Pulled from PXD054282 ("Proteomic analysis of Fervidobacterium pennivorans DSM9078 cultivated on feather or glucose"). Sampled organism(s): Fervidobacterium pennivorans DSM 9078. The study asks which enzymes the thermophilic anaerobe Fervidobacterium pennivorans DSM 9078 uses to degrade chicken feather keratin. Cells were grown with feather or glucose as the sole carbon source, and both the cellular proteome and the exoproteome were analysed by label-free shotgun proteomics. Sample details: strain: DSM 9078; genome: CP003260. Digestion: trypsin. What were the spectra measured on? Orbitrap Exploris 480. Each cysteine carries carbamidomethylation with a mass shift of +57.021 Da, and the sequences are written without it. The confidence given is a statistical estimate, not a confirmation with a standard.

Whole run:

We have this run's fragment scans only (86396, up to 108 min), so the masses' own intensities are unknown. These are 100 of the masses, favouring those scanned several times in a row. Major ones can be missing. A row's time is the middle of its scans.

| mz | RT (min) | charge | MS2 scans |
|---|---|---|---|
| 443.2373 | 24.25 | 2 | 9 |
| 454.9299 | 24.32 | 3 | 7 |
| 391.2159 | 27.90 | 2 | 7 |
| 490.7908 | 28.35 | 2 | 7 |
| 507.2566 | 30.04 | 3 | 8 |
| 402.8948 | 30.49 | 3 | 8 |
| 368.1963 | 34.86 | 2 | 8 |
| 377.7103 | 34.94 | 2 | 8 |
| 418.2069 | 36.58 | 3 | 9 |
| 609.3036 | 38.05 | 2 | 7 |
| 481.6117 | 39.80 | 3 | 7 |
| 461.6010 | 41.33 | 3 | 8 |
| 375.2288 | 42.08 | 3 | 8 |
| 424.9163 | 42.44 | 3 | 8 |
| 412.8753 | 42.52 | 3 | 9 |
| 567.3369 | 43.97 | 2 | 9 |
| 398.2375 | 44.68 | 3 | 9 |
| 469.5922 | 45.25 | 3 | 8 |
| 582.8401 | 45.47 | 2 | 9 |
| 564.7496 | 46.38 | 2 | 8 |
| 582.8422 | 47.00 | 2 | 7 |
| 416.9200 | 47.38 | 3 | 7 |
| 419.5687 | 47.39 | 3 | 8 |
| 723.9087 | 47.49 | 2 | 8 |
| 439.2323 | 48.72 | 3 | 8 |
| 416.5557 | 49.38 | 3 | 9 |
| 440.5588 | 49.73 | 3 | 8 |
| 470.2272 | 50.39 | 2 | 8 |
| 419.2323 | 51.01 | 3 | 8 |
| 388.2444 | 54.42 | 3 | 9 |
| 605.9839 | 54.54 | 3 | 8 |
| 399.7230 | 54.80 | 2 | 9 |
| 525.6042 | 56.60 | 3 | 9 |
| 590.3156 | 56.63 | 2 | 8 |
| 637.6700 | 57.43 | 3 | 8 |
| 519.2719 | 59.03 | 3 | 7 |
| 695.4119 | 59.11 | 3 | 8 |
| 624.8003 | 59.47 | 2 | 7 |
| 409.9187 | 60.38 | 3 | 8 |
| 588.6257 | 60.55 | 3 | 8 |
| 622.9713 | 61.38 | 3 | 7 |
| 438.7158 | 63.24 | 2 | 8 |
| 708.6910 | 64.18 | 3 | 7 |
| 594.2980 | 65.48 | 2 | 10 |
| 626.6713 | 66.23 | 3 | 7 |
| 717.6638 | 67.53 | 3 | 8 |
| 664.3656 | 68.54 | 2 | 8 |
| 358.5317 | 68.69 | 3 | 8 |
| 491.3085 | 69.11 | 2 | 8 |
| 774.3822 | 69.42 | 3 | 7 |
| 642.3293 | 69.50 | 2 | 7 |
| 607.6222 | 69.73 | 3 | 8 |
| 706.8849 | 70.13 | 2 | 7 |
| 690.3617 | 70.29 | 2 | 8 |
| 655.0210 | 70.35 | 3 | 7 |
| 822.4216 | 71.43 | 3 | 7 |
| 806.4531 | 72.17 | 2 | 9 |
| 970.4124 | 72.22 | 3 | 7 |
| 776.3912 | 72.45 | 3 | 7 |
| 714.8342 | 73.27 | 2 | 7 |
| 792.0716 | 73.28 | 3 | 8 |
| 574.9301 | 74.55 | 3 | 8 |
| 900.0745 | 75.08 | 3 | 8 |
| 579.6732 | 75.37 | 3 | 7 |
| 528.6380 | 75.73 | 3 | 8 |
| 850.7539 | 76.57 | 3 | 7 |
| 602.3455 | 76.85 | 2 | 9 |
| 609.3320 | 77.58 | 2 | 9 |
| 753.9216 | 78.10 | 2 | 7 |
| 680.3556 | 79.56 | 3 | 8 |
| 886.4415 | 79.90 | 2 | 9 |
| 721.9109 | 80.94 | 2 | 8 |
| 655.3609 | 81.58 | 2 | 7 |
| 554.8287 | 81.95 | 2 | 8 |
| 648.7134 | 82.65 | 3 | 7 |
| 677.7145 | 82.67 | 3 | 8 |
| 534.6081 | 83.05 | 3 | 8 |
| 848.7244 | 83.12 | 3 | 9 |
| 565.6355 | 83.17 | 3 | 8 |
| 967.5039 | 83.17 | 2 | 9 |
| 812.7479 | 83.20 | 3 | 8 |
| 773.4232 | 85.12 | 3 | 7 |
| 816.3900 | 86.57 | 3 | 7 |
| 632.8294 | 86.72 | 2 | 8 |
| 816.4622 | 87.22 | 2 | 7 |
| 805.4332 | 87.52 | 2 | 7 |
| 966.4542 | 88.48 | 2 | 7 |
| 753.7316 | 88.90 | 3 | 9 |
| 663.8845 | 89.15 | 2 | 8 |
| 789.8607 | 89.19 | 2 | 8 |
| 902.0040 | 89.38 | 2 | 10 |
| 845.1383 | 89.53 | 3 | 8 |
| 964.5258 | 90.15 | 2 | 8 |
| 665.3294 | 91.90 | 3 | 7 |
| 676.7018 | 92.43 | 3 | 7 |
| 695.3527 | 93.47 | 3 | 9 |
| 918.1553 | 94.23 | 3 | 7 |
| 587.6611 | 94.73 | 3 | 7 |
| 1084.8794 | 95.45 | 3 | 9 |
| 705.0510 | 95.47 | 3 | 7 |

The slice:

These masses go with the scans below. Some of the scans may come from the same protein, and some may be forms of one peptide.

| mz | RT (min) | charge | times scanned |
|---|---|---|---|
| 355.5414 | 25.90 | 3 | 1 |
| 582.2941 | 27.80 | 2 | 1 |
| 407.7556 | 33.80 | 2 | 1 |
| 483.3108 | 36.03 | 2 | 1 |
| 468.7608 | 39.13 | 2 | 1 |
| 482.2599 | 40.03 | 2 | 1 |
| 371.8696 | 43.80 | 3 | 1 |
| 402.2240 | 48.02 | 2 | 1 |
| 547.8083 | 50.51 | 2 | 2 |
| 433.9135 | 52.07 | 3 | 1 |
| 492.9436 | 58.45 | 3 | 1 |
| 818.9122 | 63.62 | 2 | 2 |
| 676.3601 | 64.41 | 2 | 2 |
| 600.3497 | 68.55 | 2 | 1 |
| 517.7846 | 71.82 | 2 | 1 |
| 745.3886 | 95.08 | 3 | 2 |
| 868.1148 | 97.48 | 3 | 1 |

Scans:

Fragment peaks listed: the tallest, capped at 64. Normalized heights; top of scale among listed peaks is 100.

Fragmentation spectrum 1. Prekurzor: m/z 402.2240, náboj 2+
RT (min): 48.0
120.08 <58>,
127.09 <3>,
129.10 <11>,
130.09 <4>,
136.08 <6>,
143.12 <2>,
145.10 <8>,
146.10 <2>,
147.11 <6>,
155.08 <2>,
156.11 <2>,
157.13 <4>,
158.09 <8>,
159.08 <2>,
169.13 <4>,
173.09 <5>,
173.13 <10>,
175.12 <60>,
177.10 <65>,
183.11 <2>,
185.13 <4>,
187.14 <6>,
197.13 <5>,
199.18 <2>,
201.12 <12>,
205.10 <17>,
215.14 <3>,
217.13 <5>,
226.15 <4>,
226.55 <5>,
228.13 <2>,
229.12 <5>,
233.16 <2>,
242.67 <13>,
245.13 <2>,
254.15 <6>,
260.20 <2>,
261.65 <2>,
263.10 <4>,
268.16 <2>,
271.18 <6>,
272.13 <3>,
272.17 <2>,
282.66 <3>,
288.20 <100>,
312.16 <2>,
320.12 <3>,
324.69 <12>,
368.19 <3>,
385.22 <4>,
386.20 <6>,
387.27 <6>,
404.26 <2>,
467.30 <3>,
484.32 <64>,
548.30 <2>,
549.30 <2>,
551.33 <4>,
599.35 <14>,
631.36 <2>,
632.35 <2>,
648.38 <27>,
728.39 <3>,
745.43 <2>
Assignments: y(1) 175.12, y(2) 288.20, y(3) 387.27, y(4) 484.32, y(4)^2+ 242.67, y(5) 599.35, b(2) 205.10, b(3) 320.12, y(1)-NH3 158.09, y(2)-NH3 271.18, y(4)-NH3 467.30, a(2) 177.10, internal PV-CO 169.13, internal PV 197.13, internal FD 263.10, internal DPV 312.16, imm(F) 120.08
Possible sequences:
1) GFDPVLR, probability 0.98
From: Outer membrane protein/protective antigen OMA87 (Ferpe_0256, H9UA59)

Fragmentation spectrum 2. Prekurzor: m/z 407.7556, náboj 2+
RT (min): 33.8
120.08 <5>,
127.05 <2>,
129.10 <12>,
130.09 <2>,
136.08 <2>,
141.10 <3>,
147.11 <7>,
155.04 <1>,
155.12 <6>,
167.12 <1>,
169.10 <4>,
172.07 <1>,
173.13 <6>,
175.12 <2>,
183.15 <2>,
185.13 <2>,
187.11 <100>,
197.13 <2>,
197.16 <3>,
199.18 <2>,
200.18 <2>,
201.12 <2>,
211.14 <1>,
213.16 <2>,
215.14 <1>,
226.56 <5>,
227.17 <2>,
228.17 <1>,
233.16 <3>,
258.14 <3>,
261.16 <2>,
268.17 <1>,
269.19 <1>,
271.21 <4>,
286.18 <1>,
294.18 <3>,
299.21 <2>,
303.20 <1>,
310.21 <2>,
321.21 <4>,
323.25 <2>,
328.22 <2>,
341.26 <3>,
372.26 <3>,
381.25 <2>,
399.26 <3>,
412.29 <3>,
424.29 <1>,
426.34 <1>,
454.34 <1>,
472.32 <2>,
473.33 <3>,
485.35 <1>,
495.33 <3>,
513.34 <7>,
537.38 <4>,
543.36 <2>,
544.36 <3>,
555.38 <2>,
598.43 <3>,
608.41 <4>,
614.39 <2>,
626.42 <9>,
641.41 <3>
Assignments: y(1) 147.11, y(3) 303.20, y(5) 513.34, y(6) 614.39, b(2) 201.12, y(1)-H2O 129.10, y(1)-NH3 130.09, y(2)-NH3 187.11, y(3)-NH3 286.18, y(4)-NH3 399.26, a(2) 173.13, internal PI-CO 183.15, internal IT-H2O 197.13, internal PI 211.14, internal IV 213.16, internal IT 215.14, internal PIV 310.21
Possible sequences:
1) SITPIVGK, probability 0.40
2) none of these, probability 0.60
From: Outer membrane protein/protective antigen OMA87 (Ferpe_0256, H9UA59), if the peptide is right

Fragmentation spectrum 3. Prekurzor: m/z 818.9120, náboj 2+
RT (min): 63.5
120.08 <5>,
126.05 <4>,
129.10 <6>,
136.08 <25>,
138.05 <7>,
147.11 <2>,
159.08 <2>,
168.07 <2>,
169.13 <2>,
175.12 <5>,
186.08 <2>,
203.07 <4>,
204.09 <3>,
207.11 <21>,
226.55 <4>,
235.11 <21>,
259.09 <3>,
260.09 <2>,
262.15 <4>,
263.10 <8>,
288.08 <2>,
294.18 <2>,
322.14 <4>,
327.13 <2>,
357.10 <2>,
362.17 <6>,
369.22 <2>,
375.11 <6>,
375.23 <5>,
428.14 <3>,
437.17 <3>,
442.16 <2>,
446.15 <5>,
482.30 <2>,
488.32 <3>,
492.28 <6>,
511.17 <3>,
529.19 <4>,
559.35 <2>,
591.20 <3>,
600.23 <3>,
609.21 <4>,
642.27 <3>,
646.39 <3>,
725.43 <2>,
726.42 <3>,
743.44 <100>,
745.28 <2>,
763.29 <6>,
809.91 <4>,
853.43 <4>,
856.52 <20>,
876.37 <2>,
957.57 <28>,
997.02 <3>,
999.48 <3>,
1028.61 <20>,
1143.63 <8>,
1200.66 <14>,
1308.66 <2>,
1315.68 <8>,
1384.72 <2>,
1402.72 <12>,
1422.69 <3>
Assignments: y(1) 175.12, y(2) 262.15, y(3) 375.23, y(4) 488.32, y(5) 559.35, y(6) 646.39, y(7) 743.44, y(8) 856.52, y(9) 957.57, y(10) 1028.61, y(11) 1143.63, y(12) 1200.66, y(13) 1315.68, y(14) 1402.72, b(2) 235.11, b(3) 322.14, b(4) 437.17, b(6) 609.21, y(7)-H2O 725.43, y(14)-H2O 1384.72, b(6)-H2O 591.20, b(8)-H2O 763.29, b(9)-H2O 876.37, a(2) 207.11, prec-H2O^2+ 809.91, internal AS 159.08, internal SD 203.07, internal SDG 260.09, internal DGD 288.08, internal IPSA 369.22, internal SDGD 375.11, internal PSAII 482.30, imm(Y) 136.08
Possible sequences:
1) YASDGDATIPSAIISR, probability 0.99
From: Tail specific protease domain-containing protein (Ferpe_0576, H9UB15)

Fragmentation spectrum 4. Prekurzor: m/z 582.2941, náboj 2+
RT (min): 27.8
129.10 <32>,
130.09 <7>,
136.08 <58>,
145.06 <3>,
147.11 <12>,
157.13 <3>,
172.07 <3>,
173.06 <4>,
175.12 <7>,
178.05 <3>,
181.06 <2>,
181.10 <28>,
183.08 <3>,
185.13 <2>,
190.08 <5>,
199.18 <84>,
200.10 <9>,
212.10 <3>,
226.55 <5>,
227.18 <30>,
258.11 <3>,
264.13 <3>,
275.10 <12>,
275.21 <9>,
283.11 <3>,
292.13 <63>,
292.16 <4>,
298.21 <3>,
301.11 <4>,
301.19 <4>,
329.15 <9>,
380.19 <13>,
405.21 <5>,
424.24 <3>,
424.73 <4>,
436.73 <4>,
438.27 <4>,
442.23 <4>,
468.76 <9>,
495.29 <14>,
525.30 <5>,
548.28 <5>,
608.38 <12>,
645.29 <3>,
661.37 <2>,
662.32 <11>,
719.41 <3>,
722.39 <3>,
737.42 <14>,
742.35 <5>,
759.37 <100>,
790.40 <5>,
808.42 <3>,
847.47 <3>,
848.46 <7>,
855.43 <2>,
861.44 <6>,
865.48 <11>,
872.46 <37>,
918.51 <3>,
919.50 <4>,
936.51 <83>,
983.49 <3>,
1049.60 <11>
Assignments: y(1) 175.12, y(5) 548.28, y(6) 662.32, y(7) 759.37, y(7)^2+ 380.19, y(8) 872.46, y(8)^2+ 436.73, b(2) 292.13, b(3) 405.21, y(6)-NH3 645.29, y(7)-NH3 742.35, y(8)-NH3 855.43, y(9)-NH3 983.49, b(2)-NH3 275.10, a(2) 264.13, internal AQ 200.10, internal PN 212.10, imm(Y) 136.08
Possible sequences:
1) YQLPNSSAQR, probability 0.99
From: Tail specific protease domain-containing protein (Ferpe_0576, H9UB15)
Looks chimeric with: IIAQEIGYKK, charge 2, m/z 581.85; its peaks: y(1) 147.11, b(2) 227.18, y(2) 275.21, b(3) 298.21, y(3) 438.27, y(4) 495.29, y(5) 608.38, y(6) 737.42, y(7) 865.48, y(8) 936.51, y(9) 1049.60

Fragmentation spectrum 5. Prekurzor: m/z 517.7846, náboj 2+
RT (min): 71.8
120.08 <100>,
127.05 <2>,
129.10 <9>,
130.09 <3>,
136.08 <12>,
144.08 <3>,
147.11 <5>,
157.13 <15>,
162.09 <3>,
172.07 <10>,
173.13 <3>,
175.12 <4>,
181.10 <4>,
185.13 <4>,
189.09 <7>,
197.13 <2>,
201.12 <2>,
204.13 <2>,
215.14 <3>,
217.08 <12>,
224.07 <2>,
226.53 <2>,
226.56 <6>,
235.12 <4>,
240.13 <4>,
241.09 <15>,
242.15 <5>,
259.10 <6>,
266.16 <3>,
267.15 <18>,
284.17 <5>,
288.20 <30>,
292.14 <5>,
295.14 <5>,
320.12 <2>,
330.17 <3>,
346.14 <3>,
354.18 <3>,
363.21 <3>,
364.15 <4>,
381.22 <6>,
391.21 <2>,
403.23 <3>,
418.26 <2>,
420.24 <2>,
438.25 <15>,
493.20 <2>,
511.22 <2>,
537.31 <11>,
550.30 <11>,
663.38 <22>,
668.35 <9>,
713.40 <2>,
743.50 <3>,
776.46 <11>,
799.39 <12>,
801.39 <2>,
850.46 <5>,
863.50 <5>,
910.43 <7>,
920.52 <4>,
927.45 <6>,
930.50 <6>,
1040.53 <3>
Assignments: y(1) 175.12, y(2) 288.20, y(3) 403.23, y(4) 550.30, y(5) 663.38, y(6) 776.46, y(7) 863.50, y(8) 920.52, b(2) 172.07, b(3) 259.10, b(3)-H2O 241.09, b(4)-H2O 354.18, a(2) 144.08, internal SI-CO 173.13, internal SI 201.12, imm(F) 120.08
Possible sequences:
1) NGSIIFDLR, probability 0.99
From: Tail specific protease domain-containing protein (Ferpe_0576, H9UB15)
Looks chimeric with: FFSEIQMMVGPHK, charge 3, m/z 517.59; its peaks: y(1) 147.11, y(2) 284.17, b(2) 295.14, y(3) 381.22, y(4) 438.25, b(4) 511.22, y(5) 537.31, y(6) 668.35, y(7) 799.39, y(8) 927.45, y(9) 1040.53

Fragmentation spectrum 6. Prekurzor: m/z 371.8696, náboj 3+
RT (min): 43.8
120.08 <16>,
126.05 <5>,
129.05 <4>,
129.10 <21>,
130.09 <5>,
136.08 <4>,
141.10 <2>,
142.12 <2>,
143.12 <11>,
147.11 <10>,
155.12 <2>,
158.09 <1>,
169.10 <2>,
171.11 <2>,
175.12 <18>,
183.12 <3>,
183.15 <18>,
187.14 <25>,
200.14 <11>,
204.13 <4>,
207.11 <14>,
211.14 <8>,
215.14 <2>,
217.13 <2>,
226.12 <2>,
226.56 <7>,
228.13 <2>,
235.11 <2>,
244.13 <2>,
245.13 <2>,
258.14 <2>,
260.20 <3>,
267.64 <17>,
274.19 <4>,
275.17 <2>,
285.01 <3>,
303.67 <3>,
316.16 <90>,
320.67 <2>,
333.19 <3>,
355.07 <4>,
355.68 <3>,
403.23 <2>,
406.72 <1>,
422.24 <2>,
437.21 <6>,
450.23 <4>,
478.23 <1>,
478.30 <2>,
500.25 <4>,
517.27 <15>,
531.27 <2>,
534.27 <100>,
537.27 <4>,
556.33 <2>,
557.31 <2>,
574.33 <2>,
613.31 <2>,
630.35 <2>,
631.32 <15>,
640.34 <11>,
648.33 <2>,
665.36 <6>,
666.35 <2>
Assignments: y(1) 147.11, y(2) 275.17, y(3) 422.24, y(4) 537.27, y(5) 665.36, y(6)^2+ 406.72, y(7)^2+ 450.23, b(2) 215.14, y(1)-H2O 129.10, y(1)-NH3 130.09, y(2)-NH3 258.14, y(5)-NH3 648.33, a(2) 187.14, imm(F) 120.08
Possible sequences:
1) TISFKDFQK, probability 0.99
From: Tail specific protease domain-containing protein (Ferpe_0576, H9UB15)

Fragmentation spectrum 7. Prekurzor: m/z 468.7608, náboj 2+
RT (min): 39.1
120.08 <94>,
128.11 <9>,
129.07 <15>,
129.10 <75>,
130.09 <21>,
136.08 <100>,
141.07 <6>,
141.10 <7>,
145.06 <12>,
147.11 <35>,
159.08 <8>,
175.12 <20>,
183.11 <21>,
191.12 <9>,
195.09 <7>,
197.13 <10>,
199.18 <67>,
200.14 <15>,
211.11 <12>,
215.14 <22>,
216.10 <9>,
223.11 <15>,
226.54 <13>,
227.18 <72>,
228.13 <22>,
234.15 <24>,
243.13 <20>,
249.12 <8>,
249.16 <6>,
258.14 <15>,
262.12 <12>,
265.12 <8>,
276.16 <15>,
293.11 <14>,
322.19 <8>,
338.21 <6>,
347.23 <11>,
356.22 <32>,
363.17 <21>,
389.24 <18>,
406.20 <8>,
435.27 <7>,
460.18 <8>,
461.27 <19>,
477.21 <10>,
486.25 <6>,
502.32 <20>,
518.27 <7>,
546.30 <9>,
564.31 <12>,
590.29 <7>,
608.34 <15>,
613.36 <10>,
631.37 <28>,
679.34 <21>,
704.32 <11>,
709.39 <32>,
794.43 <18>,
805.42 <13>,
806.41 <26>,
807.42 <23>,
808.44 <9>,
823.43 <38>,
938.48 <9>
Assignments: y(1) 147.11, y(2) 234.15, y(3) 347.23, y(4) 461.27, y(5) 608.34, y(6) 709.39, y(7) 823.43, b(2) 228.13, b(5) 590.29, y(1)-H2O 129.10, y(1)-NH3 130.09, y(7)-H2O 805.42, y(7)-NH3 806.41, b(2)-NH3 211.11, a(2) 200.14, internal NTF 363.17, internal NTFN 477.21, imm(F) 120.08
Possible sequences:
1) INTFNISK, probability 0.99
From: Tail specific protease domain-containing protein (Ferpe_0576, H9UB15)
Looks chimeric with: GSYEILEK, charge 2, m/z 469.74; its peaks: b(2) 145.06, y(2) 276.16, y(3) 389.24, y(4) 502.32, y(5) 631.37, y(6) 794.43

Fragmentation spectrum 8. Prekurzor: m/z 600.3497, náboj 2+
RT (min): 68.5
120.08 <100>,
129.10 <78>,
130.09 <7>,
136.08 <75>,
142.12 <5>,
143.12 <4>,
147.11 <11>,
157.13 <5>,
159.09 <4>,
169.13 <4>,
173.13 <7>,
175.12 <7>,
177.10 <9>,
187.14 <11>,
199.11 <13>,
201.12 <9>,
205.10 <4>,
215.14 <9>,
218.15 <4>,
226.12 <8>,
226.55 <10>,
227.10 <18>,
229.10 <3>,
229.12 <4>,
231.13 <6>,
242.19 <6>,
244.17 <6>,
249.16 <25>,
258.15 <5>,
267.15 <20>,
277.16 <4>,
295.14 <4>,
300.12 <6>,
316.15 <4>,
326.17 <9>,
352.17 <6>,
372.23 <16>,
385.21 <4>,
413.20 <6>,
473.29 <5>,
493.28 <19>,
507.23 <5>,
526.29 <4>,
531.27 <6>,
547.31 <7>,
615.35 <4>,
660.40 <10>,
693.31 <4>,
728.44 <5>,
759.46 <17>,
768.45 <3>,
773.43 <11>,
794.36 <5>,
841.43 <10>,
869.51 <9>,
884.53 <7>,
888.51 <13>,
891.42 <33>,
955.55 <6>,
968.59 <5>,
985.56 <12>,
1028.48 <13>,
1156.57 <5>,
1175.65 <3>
Assignments: no assignments
Possible sequences: no reliable match
Some peaks fit a peptide that may have been co-isolated: FFGAISGYAGVIKDPQK, charge 3, m/z 599.99; its peaks: y(1) 147.11, b(2) 295.14, b(3) 352.17, y(3) 372.23, y(5) 615.35, y(8) 884.53, y(9) 955.55

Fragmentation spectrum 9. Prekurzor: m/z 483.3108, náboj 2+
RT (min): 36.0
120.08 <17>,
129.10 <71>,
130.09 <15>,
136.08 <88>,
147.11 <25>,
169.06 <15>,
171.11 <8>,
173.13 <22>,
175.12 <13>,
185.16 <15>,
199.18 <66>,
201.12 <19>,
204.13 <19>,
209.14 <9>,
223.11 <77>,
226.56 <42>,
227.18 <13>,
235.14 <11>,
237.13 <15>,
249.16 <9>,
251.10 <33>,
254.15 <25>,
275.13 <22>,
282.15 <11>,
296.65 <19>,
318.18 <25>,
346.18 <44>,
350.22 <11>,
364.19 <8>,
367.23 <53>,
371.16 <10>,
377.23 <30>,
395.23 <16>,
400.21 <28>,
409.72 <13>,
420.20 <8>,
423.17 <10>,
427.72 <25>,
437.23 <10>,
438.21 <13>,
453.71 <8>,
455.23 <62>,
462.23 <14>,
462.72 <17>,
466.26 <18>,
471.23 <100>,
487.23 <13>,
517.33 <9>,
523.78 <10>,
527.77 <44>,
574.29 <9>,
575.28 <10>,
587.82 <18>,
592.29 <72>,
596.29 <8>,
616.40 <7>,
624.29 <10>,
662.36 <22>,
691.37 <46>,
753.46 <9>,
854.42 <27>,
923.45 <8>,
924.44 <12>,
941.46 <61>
Assignments: y(1) 147.11, y(5) 517.33, y(6) 616.40, y(7) 753.46, y(7)^2+ 377.23, b(3) 350.22, y(1)-H2O 129.10, y(1)-NH3 130.09, a(2) 185.16
Possible sequences:
1) IVHVLGISK, probability 0.90
From: Outer membrane protein/protective antigen OMA87 (Ferpe_0256, H9UA59)

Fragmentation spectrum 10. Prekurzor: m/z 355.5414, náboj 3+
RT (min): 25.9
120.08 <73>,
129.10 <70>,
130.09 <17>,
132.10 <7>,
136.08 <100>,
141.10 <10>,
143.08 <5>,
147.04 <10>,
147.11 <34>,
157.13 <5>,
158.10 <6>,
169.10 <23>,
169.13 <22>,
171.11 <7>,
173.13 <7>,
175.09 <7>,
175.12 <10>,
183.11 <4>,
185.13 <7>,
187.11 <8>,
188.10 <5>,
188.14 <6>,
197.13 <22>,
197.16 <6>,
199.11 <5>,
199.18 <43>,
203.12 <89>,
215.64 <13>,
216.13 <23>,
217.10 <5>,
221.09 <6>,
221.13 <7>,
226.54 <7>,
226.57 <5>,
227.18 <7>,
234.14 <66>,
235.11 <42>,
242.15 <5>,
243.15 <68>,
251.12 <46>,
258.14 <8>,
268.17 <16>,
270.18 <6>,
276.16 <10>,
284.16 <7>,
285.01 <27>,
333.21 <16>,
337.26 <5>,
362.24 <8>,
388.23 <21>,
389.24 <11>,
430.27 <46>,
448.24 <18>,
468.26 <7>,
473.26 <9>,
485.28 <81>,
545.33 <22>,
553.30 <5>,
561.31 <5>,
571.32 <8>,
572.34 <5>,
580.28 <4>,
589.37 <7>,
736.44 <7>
Compared with scan 7, this peptide measures about 128.10 Da heavier. The peaks in common include scan 7's y(1). Moved by the same mass: scan 7's y(2) to 362.24 (y(3) here), y(4) to 589.37 (y(5) here), y(5) to 736.44 (y(6) here).
Assignments: y(1) 147.11, y(3) 362.24, y(5) 589.37, y(6) 736.44, y(1)-H2O 129.10, y(1)-NH3 130.09, y(5)-NH3 572.34, imm(F) 120.08
Possible sequences:
1) INTFNISKK, probability 0.60
2) none of these, probability 0.40
From: Tail specific protease domain-containing protein (Ferpe_0576, H9UB15), if the peptide is right

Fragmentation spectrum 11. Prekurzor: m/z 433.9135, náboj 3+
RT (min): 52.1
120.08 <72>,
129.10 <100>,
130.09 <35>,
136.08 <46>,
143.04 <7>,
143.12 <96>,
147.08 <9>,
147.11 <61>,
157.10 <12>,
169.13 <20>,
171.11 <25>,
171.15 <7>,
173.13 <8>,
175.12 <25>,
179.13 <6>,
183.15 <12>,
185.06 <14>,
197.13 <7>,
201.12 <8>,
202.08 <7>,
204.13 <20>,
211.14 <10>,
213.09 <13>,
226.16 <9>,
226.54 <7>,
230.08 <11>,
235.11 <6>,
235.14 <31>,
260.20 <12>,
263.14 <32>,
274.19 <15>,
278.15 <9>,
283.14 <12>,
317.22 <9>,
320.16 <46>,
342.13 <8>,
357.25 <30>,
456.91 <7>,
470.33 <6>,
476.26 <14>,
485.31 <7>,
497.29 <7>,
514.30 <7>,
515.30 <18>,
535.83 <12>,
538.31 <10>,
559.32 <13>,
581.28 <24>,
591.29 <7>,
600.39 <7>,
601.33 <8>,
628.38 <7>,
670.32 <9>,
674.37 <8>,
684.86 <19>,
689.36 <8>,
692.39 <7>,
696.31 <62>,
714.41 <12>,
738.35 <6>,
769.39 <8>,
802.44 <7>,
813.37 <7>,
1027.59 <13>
Assignments: y(1) 147.11, y(2) 260.20, y(3) 357.25, y(3)^2+ 179.13, y(4) 470.33, y(8)^2+ 485.31, y(9)^2+ 535.83, b(2) 230.08, y(1)-H2O 129.10, y(1)-NH3 130.09, b(7)-NH3 813.37, a(2) 202.08
Possible sequences:
1) DNTTRLEIPLK, probability 0.99
From: Tail specific protease domain-containing protein (Ferpe_0576, H9UB15)

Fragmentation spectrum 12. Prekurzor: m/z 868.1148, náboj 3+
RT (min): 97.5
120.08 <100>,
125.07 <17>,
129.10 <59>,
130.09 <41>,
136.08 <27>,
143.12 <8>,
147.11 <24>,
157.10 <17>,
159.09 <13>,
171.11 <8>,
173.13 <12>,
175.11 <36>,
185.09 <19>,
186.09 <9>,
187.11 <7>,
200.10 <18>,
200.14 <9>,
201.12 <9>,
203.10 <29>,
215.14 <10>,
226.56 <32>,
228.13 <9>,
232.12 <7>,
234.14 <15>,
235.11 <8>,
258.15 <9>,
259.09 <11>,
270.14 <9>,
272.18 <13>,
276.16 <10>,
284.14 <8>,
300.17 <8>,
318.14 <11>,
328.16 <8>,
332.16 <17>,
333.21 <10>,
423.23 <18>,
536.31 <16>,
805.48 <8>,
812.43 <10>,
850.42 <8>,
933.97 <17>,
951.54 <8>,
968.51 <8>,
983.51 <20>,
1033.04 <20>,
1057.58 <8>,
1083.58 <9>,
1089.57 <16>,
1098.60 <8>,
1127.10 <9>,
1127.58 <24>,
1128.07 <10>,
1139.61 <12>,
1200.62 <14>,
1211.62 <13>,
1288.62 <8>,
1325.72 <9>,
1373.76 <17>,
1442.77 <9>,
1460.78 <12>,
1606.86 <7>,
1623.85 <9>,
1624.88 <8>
Assignments: y(1) 147.11, y(2) 276.16, y(3) 423.23, y(4) 536.31, y(7) 805.48, y(12) 1373.76, y(13) 1460.78, y(14) 1623.85, y(14)^2+ 812.43, y(16)^2+ 933.97, y(17)^2+ 983.51, y(18)^2+ 1033.04, y(19)^2+ 1083.58, y(20)^2+ 1127.10, y(21)^2+ 1200.62, b(2) 203.10, b(8) 850.42, y(1)-H2O 129.10, y(1)-NH3 130.09, y(2)-H2O 258.15, y(13)-H2O 1442.77, y(14)-NH3 1606.86, b(2)-H2O 185.09, b(3)-H2O 332.16, a(2) 175.11, internal VA-CO 143.12, internal VA 171.11, internal TV-CO 173.13, internal TV 201.12, internal FS 235.11, imm(F) 120.08, imm(Y) 136.08
Possible sequences:
1) TTFSTVVNEYSPDKLDVAVLFEK, probability 0.99
From: Outer membrane protein/protective antigen OMA87 (Ferpe_0256, H9UA59)

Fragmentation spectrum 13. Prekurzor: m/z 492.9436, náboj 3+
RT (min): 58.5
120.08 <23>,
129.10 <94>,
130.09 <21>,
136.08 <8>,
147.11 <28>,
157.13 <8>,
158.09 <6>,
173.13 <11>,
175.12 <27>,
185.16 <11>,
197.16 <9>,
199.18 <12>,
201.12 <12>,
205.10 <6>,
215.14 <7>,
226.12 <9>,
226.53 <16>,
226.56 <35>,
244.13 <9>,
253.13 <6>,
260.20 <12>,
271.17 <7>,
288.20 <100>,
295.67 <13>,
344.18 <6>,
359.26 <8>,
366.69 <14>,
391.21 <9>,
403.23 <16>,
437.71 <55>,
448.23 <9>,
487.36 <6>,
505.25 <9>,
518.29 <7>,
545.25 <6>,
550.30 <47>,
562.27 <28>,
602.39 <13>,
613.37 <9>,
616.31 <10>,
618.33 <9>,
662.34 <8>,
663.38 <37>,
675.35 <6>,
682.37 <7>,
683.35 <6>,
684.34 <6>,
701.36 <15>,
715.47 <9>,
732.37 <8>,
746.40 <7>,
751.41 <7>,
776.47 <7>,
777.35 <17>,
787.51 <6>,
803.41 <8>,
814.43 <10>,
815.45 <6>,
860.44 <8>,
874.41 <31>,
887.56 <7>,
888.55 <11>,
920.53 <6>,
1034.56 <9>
Relative to scan 5, the neutral mass is about 442.25 Da heavier. Recurring here: scan 5's y(1), y(2), y(3), y(4), y(5), y(6) and y(8). Shifted by that mass: that scan's b(3) to 701.36 (b(7) here).
Assignments: y(1) 175.12, y(2) 288.20, y(3) 403.23, y(4) 550.30, y(5) 663.38, y(6) 776.47, y(8) 920.53, y(9) 1034.56, y(12)^2+ 682.37, b(2) 201.12, b(7) 701.36, b(8) 814.43, y(1)-NH3 158.09, y(2)-NH3 271.17, b(7)-H2O 683.35, a(2) 173.13, imm(F) 120.08
Possible sequences:
1) LSNKNGSIIFDLR, probability 0.99
From: Tail specific protease domain-containing protein (Ferpe_0576, H9UB15)
Looks chimeric with: KLLTMTALDKVIK, charge 3, m/z 491.97; its peaks: y(1) 147.11, y(2) 260.20, y(3) 359.26, y(4) 487.36, y(5) 602.39, y(6) 715.47, y(8) 887.56

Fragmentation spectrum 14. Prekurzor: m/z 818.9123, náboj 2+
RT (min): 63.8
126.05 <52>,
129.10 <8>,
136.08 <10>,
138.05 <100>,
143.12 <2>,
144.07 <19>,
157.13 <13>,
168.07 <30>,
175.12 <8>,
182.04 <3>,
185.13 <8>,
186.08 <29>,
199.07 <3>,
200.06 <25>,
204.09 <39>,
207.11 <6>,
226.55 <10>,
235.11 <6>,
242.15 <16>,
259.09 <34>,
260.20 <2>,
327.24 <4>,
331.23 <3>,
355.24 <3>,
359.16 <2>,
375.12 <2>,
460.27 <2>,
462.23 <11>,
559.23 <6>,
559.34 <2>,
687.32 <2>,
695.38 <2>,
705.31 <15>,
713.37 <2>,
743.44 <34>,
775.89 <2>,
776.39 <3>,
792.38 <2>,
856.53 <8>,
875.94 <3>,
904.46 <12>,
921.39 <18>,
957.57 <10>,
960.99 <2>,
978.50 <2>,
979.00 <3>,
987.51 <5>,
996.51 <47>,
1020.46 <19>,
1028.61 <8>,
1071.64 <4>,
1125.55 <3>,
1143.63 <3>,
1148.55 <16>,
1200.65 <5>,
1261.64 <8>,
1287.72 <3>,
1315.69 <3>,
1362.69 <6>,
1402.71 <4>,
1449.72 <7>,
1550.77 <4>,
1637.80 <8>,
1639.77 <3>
Same precursor as scan 3 and at about the same time. Shared peaks include that scan's y(7), y(8), y(9), y(10), y(11), y(12), y(13) and y(14).
Assignments: y(1) 175.12, y(7) 743.44, y(8) 856.53, y(9) 957.57, y(10) 1028.61, y(11) 1143.63, y(12) 1200.65, y(13) 1315.69, y(14) 1402.71, b(2) 235.11, a(2) 207.11, imm(Y) 136.08
Possible sequences:
1) YASDGDATIPSAIISR, probability 0.90
From: Tail specific protease domain-containing protein (Ferpe_0576, H9UB15)

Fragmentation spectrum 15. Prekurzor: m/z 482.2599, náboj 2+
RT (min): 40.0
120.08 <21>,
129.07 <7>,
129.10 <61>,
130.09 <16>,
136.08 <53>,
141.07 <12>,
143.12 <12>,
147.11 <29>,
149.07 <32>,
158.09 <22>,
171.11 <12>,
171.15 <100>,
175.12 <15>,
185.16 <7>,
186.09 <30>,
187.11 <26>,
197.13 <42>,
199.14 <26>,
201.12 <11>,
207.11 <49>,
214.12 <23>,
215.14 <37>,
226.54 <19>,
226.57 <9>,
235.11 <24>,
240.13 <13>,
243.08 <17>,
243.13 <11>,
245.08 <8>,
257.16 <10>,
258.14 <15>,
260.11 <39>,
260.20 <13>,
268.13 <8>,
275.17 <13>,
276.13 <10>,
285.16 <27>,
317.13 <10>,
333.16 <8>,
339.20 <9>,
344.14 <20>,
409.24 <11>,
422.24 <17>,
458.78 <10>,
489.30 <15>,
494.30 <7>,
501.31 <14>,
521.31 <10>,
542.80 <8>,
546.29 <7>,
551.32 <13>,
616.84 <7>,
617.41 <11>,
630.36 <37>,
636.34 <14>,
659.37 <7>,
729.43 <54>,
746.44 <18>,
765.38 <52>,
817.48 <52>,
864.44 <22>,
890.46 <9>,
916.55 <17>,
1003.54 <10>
Assignments: y(1) 147.11, y(2) 275.17, y(3) 422.24, y(4) 521.31, y(5) 636.34, y(6) 765.38, y(7) 864.44, b(2) 199.14, y(1)-H2O 129.10, y(1)-NH3 130.09, y(2)-H2O 257.16, y(2)-NH3 258.14, a(2) 171.15, internal VED 344.14, imm(F) 120.08
Possible sequences:
1) VVEDVFQK, probability 0.99
From: Tail specific protease domain-containing protein (Ferpe_0576, H9UB15)
Looks chimeric with: ELVNAVAEKTQLK, charge 3, m/z 481.61; its peaks: b(2) 243.13, y(2) 260.20, y(4) 489.30, y(6) 746.44, y(7) 817.48, y(8) 916.55

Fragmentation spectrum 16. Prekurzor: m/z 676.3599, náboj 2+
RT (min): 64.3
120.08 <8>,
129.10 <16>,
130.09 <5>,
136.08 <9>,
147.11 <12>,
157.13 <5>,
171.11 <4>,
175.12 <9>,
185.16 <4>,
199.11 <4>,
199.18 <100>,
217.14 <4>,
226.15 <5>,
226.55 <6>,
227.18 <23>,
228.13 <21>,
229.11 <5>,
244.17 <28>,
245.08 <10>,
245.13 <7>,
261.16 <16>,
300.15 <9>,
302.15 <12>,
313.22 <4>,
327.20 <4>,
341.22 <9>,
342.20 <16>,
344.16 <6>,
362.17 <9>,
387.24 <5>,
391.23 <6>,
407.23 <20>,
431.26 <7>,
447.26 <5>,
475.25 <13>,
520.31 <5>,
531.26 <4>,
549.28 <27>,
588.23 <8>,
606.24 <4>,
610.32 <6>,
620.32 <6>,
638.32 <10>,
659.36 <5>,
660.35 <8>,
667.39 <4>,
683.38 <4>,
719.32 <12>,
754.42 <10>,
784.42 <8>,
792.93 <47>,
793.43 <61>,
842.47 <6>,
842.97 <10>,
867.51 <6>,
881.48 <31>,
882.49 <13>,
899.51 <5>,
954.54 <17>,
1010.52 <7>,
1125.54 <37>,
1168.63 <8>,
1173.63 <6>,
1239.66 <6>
Assignments: y(1) 147.11, y(2) 244.17, y(3) 407.23, y(4) 520.31, y(6) 784.42, y(7) 881.48, y(8) 1010.52, y(9) 1125.54, b(2) 227.18, b(3) 342.20, y(1)-H2O 129.10, y(1)-NH3 130.09, y(2)-H2O 226.15, a(2) 199.18, internal PTY-H2O 344.16, internal PTY 362.17, internal PTYL 475.25, internal PTYLY 638.32, imm(Y) 136.08
Possible sequences:
1) LIDEPTYLYPK, probability 0.99
From: Tail specific protease domain-containing protein (Ferpe_0576, H9UB15)

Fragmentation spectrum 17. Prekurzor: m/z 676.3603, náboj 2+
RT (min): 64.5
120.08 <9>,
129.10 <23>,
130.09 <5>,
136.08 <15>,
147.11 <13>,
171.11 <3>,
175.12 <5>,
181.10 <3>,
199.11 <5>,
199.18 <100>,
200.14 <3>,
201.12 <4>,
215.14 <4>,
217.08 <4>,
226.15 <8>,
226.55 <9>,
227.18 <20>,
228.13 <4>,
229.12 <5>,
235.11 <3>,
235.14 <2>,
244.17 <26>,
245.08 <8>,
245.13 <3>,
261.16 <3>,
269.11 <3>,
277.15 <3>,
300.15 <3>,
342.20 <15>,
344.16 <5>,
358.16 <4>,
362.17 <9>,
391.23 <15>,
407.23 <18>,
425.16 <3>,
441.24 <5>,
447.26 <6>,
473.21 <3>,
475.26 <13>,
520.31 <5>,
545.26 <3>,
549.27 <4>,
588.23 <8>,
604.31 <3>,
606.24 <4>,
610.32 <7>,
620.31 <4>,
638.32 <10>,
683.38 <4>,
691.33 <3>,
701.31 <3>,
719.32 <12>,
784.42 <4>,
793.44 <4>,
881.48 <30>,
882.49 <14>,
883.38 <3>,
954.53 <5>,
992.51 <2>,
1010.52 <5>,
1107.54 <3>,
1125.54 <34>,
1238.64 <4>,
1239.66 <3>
Same precursor as scan 16 and at about the same time. The peaks in common include that scan's y(1), y(2), y(3), y(4), y(6), y(7), y(8) and y(9).
Assignments: y(1) 147.11, y(2) 244.17, y(3) 407.23, y(4) 520.31, y(5) 683.38, y(6) 784.42, y(7) 881.48, y(7)^2+ 441.24, y(8) 1010.52, y(9) 1125.54, y(10) 1238.64, b(2) 227.18, b(3) 342.20, y(1)-H2O 129.10, y(1)-NH3 130.09, y(2)-H2O 226.15, y(8)-H2O 992.51, y(9)-H2O 1107.54, a(2) 199.18, internal PT-CO 171.11, internal PT-H2O 181.10, internal PT 199.11, internal ID-CO 201.12, internal DE-CO 217.08, internal ID 229.12, internal DE 245.08, internal YL 277.15, internal PTY-H2O 344.16, internal IDE 358.16, internal PTY 362.17, internal PTYL 475.26, internal PTYLY 638.32, imm(Y) 136.08
Possible sequences:
1) LIDEPTYLYPK, probability 0.99
From: Tail specific protease domain-containing protein (Ferpe_0576, H9UB15)

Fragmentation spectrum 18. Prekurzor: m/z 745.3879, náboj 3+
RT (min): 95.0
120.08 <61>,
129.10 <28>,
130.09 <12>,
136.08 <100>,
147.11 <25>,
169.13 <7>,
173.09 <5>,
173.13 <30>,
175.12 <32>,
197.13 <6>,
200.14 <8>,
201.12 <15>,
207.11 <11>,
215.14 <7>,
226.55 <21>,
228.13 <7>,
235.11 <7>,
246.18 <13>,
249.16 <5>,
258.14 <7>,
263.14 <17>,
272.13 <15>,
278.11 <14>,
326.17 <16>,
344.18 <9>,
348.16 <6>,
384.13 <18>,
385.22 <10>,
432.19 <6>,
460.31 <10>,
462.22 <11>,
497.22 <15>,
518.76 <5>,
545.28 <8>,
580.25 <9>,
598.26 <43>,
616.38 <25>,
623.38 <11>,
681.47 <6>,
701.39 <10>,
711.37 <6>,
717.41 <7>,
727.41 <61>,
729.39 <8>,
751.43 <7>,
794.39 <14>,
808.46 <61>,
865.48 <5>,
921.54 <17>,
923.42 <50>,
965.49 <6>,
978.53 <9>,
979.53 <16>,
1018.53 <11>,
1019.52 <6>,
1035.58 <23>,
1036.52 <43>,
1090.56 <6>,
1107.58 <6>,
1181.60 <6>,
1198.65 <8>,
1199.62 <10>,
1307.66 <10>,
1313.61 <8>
Assignments: y(1) 147.11, y(2) 246.18, y(4) 460.31, y(5) 623.38, y(6) 751.43, y(7) 808.46, y(8) 921.54, y(9) 1035.58, y(10) 1198.65, b(3) 384.13, b(4) 497.22, b(5) 598.26, b(6)^2+ 348.16, b(7) 794.39, b(8) 923.42, b(8)^2+ 462.22, b(9) 1036.52, b(9)^2+ 518.76, b(11) 1313.61, y(1)-H2O 129.10, y(1)-NH3 130.09, b(5)-H2O 580.25, internal PV-CO 169.13, internal PV 197.13, internal NL-CO 200.14, internal LT 215.14, internal NL 228.13, internal YN 278.11, internal PVE 326.17, imm(Y) 136.08
Possible sequences:
1) DMHLTPVELYNLGQYTIVK, probability 0.99
From: Tail specific protease domain-containing protein (Ferpe_0576, H9UB15)

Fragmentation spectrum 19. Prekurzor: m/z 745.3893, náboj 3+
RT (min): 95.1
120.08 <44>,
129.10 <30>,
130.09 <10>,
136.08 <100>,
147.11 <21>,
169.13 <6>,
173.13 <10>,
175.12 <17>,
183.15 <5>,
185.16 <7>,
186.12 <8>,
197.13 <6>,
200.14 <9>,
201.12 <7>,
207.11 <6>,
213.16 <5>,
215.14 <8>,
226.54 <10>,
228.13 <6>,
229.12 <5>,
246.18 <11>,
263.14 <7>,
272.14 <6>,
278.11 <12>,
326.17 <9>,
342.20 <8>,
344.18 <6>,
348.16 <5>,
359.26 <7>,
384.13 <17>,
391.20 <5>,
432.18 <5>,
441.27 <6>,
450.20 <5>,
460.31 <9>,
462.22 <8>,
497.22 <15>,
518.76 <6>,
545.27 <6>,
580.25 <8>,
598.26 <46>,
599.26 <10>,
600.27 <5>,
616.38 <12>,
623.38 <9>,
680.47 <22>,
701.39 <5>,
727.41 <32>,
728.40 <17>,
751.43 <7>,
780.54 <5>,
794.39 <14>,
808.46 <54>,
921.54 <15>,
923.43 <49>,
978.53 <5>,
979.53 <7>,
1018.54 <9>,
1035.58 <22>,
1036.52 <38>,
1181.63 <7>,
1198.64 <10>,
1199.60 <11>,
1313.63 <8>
Same precursor as scan 18 and at about the same time. The peaks in common include that scan's y(2), y(4), y(5), y(6), y(7), y(8), y(9) and y(10).
Assignments: y(1) 147.11, y(2) 246.18, y(3) 359.26, y(4) 460.31, y(5) 623.38, y(6) 751.43, y(7) 808.46, y(8) 921.54, y(9) 1035.58, y(10) 1198.64, b(3) 384.13, b(4) 497.22, b(5) 598.26, b(6)^2+ 348.16, b(7) 794.39, b(8) 923.43, b(8)^2+ 462.22, b(9) 1036.52, b(9)^2+ 518.76, b(11) 1313.63, y(1)-H2O 129.10, y(1)-NH3 130.09, y(10)-NH3 1181.63, b(5)-H2O 580.25, internal PV-CO 169.13, internal IV-CO 185.16, internal PV 197.13, internal NL-CO 200.14, internal VE-CO 201.12, internal IV 213.16, internal LT 215.14, internal NL 228.13, internal VE 229.12, internal YN 278.11, internal PVE 326.17, internal VEL 342.20, internal LYN 391.20, internal GQYT 450.20, imm(Y) 136.08
Possible sequences:
1) DMHLTPVELYNLGQYTIVK, probability 0.99
From: Tail specific protease domain-containing protein (Ferpe_0576, H9UB15)

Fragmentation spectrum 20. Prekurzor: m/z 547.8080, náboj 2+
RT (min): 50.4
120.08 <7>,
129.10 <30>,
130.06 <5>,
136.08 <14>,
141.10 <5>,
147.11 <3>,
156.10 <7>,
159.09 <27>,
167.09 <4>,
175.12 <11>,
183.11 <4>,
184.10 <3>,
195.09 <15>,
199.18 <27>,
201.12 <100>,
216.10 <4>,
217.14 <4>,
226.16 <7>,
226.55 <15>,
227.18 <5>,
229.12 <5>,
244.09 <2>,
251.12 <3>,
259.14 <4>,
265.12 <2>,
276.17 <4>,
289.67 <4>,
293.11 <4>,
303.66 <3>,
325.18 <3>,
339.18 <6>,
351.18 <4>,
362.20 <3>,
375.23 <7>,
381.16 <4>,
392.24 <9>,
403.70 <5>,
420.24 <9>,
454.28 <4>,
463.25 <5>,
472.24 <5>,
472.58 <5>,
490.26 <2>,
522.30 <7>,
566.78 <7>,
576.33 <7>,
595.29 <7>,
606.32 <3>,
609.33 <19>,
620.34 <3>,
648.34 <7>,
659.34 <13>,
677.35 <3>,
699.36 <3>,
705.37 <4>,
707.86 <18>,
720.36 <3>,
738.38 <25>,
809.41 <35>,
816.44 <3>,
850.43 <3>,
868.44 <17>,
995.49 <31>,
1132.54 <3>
Assignments: y(1) 147.11, y(3) 362.20, y(4) 463.25, y(5) 576.33, y(6) 705.37, y(7) 868.44, b(2) 227.18, y(1)-H2O 129.10, y(7)-H2O 850.43, a(2) 199.18, imm(Y) 136.08
Possible sequences:
1) LIYELTNTK, probability 0.90
From: Tail specific protease domain-containing protein (Ferpe_0576, H9UB15)
Looks chimeric with: DIPKGHWAESFVTR, charge 3, m/z 548.28; its peaks: y(1) 175.12, b(2) 229.12, y(2) 276.17, y(3) 375.23, y(4) 522.30, y(5) 609.33, b(6) 648.34, y(6) 738.38, y(7) 809.41, y(8) 995.49

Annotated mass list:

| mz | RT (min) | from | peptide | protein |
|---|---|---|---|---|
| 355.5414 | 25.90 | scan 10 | INTFNISKK (uncertain) | Tail specific protease domain-containing protein (H9UB15), if the peptide is right |
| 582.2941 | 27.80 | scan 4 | YQLPNSSAQR | Tail specific protease domain-containing protein (H9UB15) |
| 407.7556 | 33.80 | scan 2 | SITPIVGK (only a guess) | Outer membrane protein/protective antigen OMA87 (H9UA59), if the peptide is right |
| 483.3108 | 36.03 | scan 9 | IVHVLGISK | Outer membrane protein/protective antigen OMA87 (H9UA59) |
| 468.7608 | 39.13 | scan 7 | INTFNISK | Tail specific protease domain-containing protein (H9UB15) |
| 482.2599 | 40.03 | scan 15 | VVEDVFQK | Tail specific protease domain-containing protein (H9UB15) |
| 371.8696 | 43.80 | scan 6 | TISFKDFQK | Tail specific protease domain-containing protein (H9UB15) |
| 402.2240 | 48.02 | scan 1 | GFDPVLR | Outer membrane protein/protective antigen OMA87 (H9UA59) |
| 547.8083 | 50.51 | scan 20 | LIYELTNTK | Tail specific protease domain-containing protein (H9UB15) |
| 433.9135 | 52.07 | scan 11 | DNTTRLEIPLK | Tail specific protease domain-containing protein (H9UB15) |
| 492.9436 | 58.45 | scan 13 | LSNKNGSIIFDLR | Tail specific protease domain-containing protein (H9UB15) |
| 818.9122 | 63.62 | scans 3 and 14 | YASDGDATIPSAIISR | Tail specific protease domain-containing protein (H9UB15) |
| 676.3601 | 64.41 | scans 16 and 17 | LIDEPTYLYPK | Tail specific protease domain-containing protein (H9UB15) |
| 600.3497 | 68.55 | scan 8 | unknown | - |
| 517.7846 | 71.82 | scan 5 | NGSIIFDLR | Tail specific protease domain-containing protein (H9UB15) |
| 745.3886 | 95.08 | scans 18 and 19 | DMHLTPVELYNLGQYTIVK | Tail specific protease domain-containing protein (H9UB15) |
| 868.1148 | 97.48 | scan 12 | TTFSTVVNEYSPDKLDVAVLFEK | Outer membrane protein/protective antigen OMA87 (H9UA59) |

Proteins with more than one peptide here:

- Scans 1, 9 and 12: 3 peptides of Outer membrane protein/protective antigen OMA87 (Ferpe_0256, H9UA59). These scans cover residues 67-75 and 198-227 of its 666 residues. Scan 2 may belong here too.
- Scans 3, 4, 5, 6, 7, 11, 13, 14, 15, 16, 17, 18, 19 and 20: 11 peptides of Tail specific protease domain-containing protein (Ferpe_0576, H9UB15). These scans cover residues 58-66, 91-101, 185-194, 200-235 and 241-288 of its 424 residues. Scan 10 may belong here too.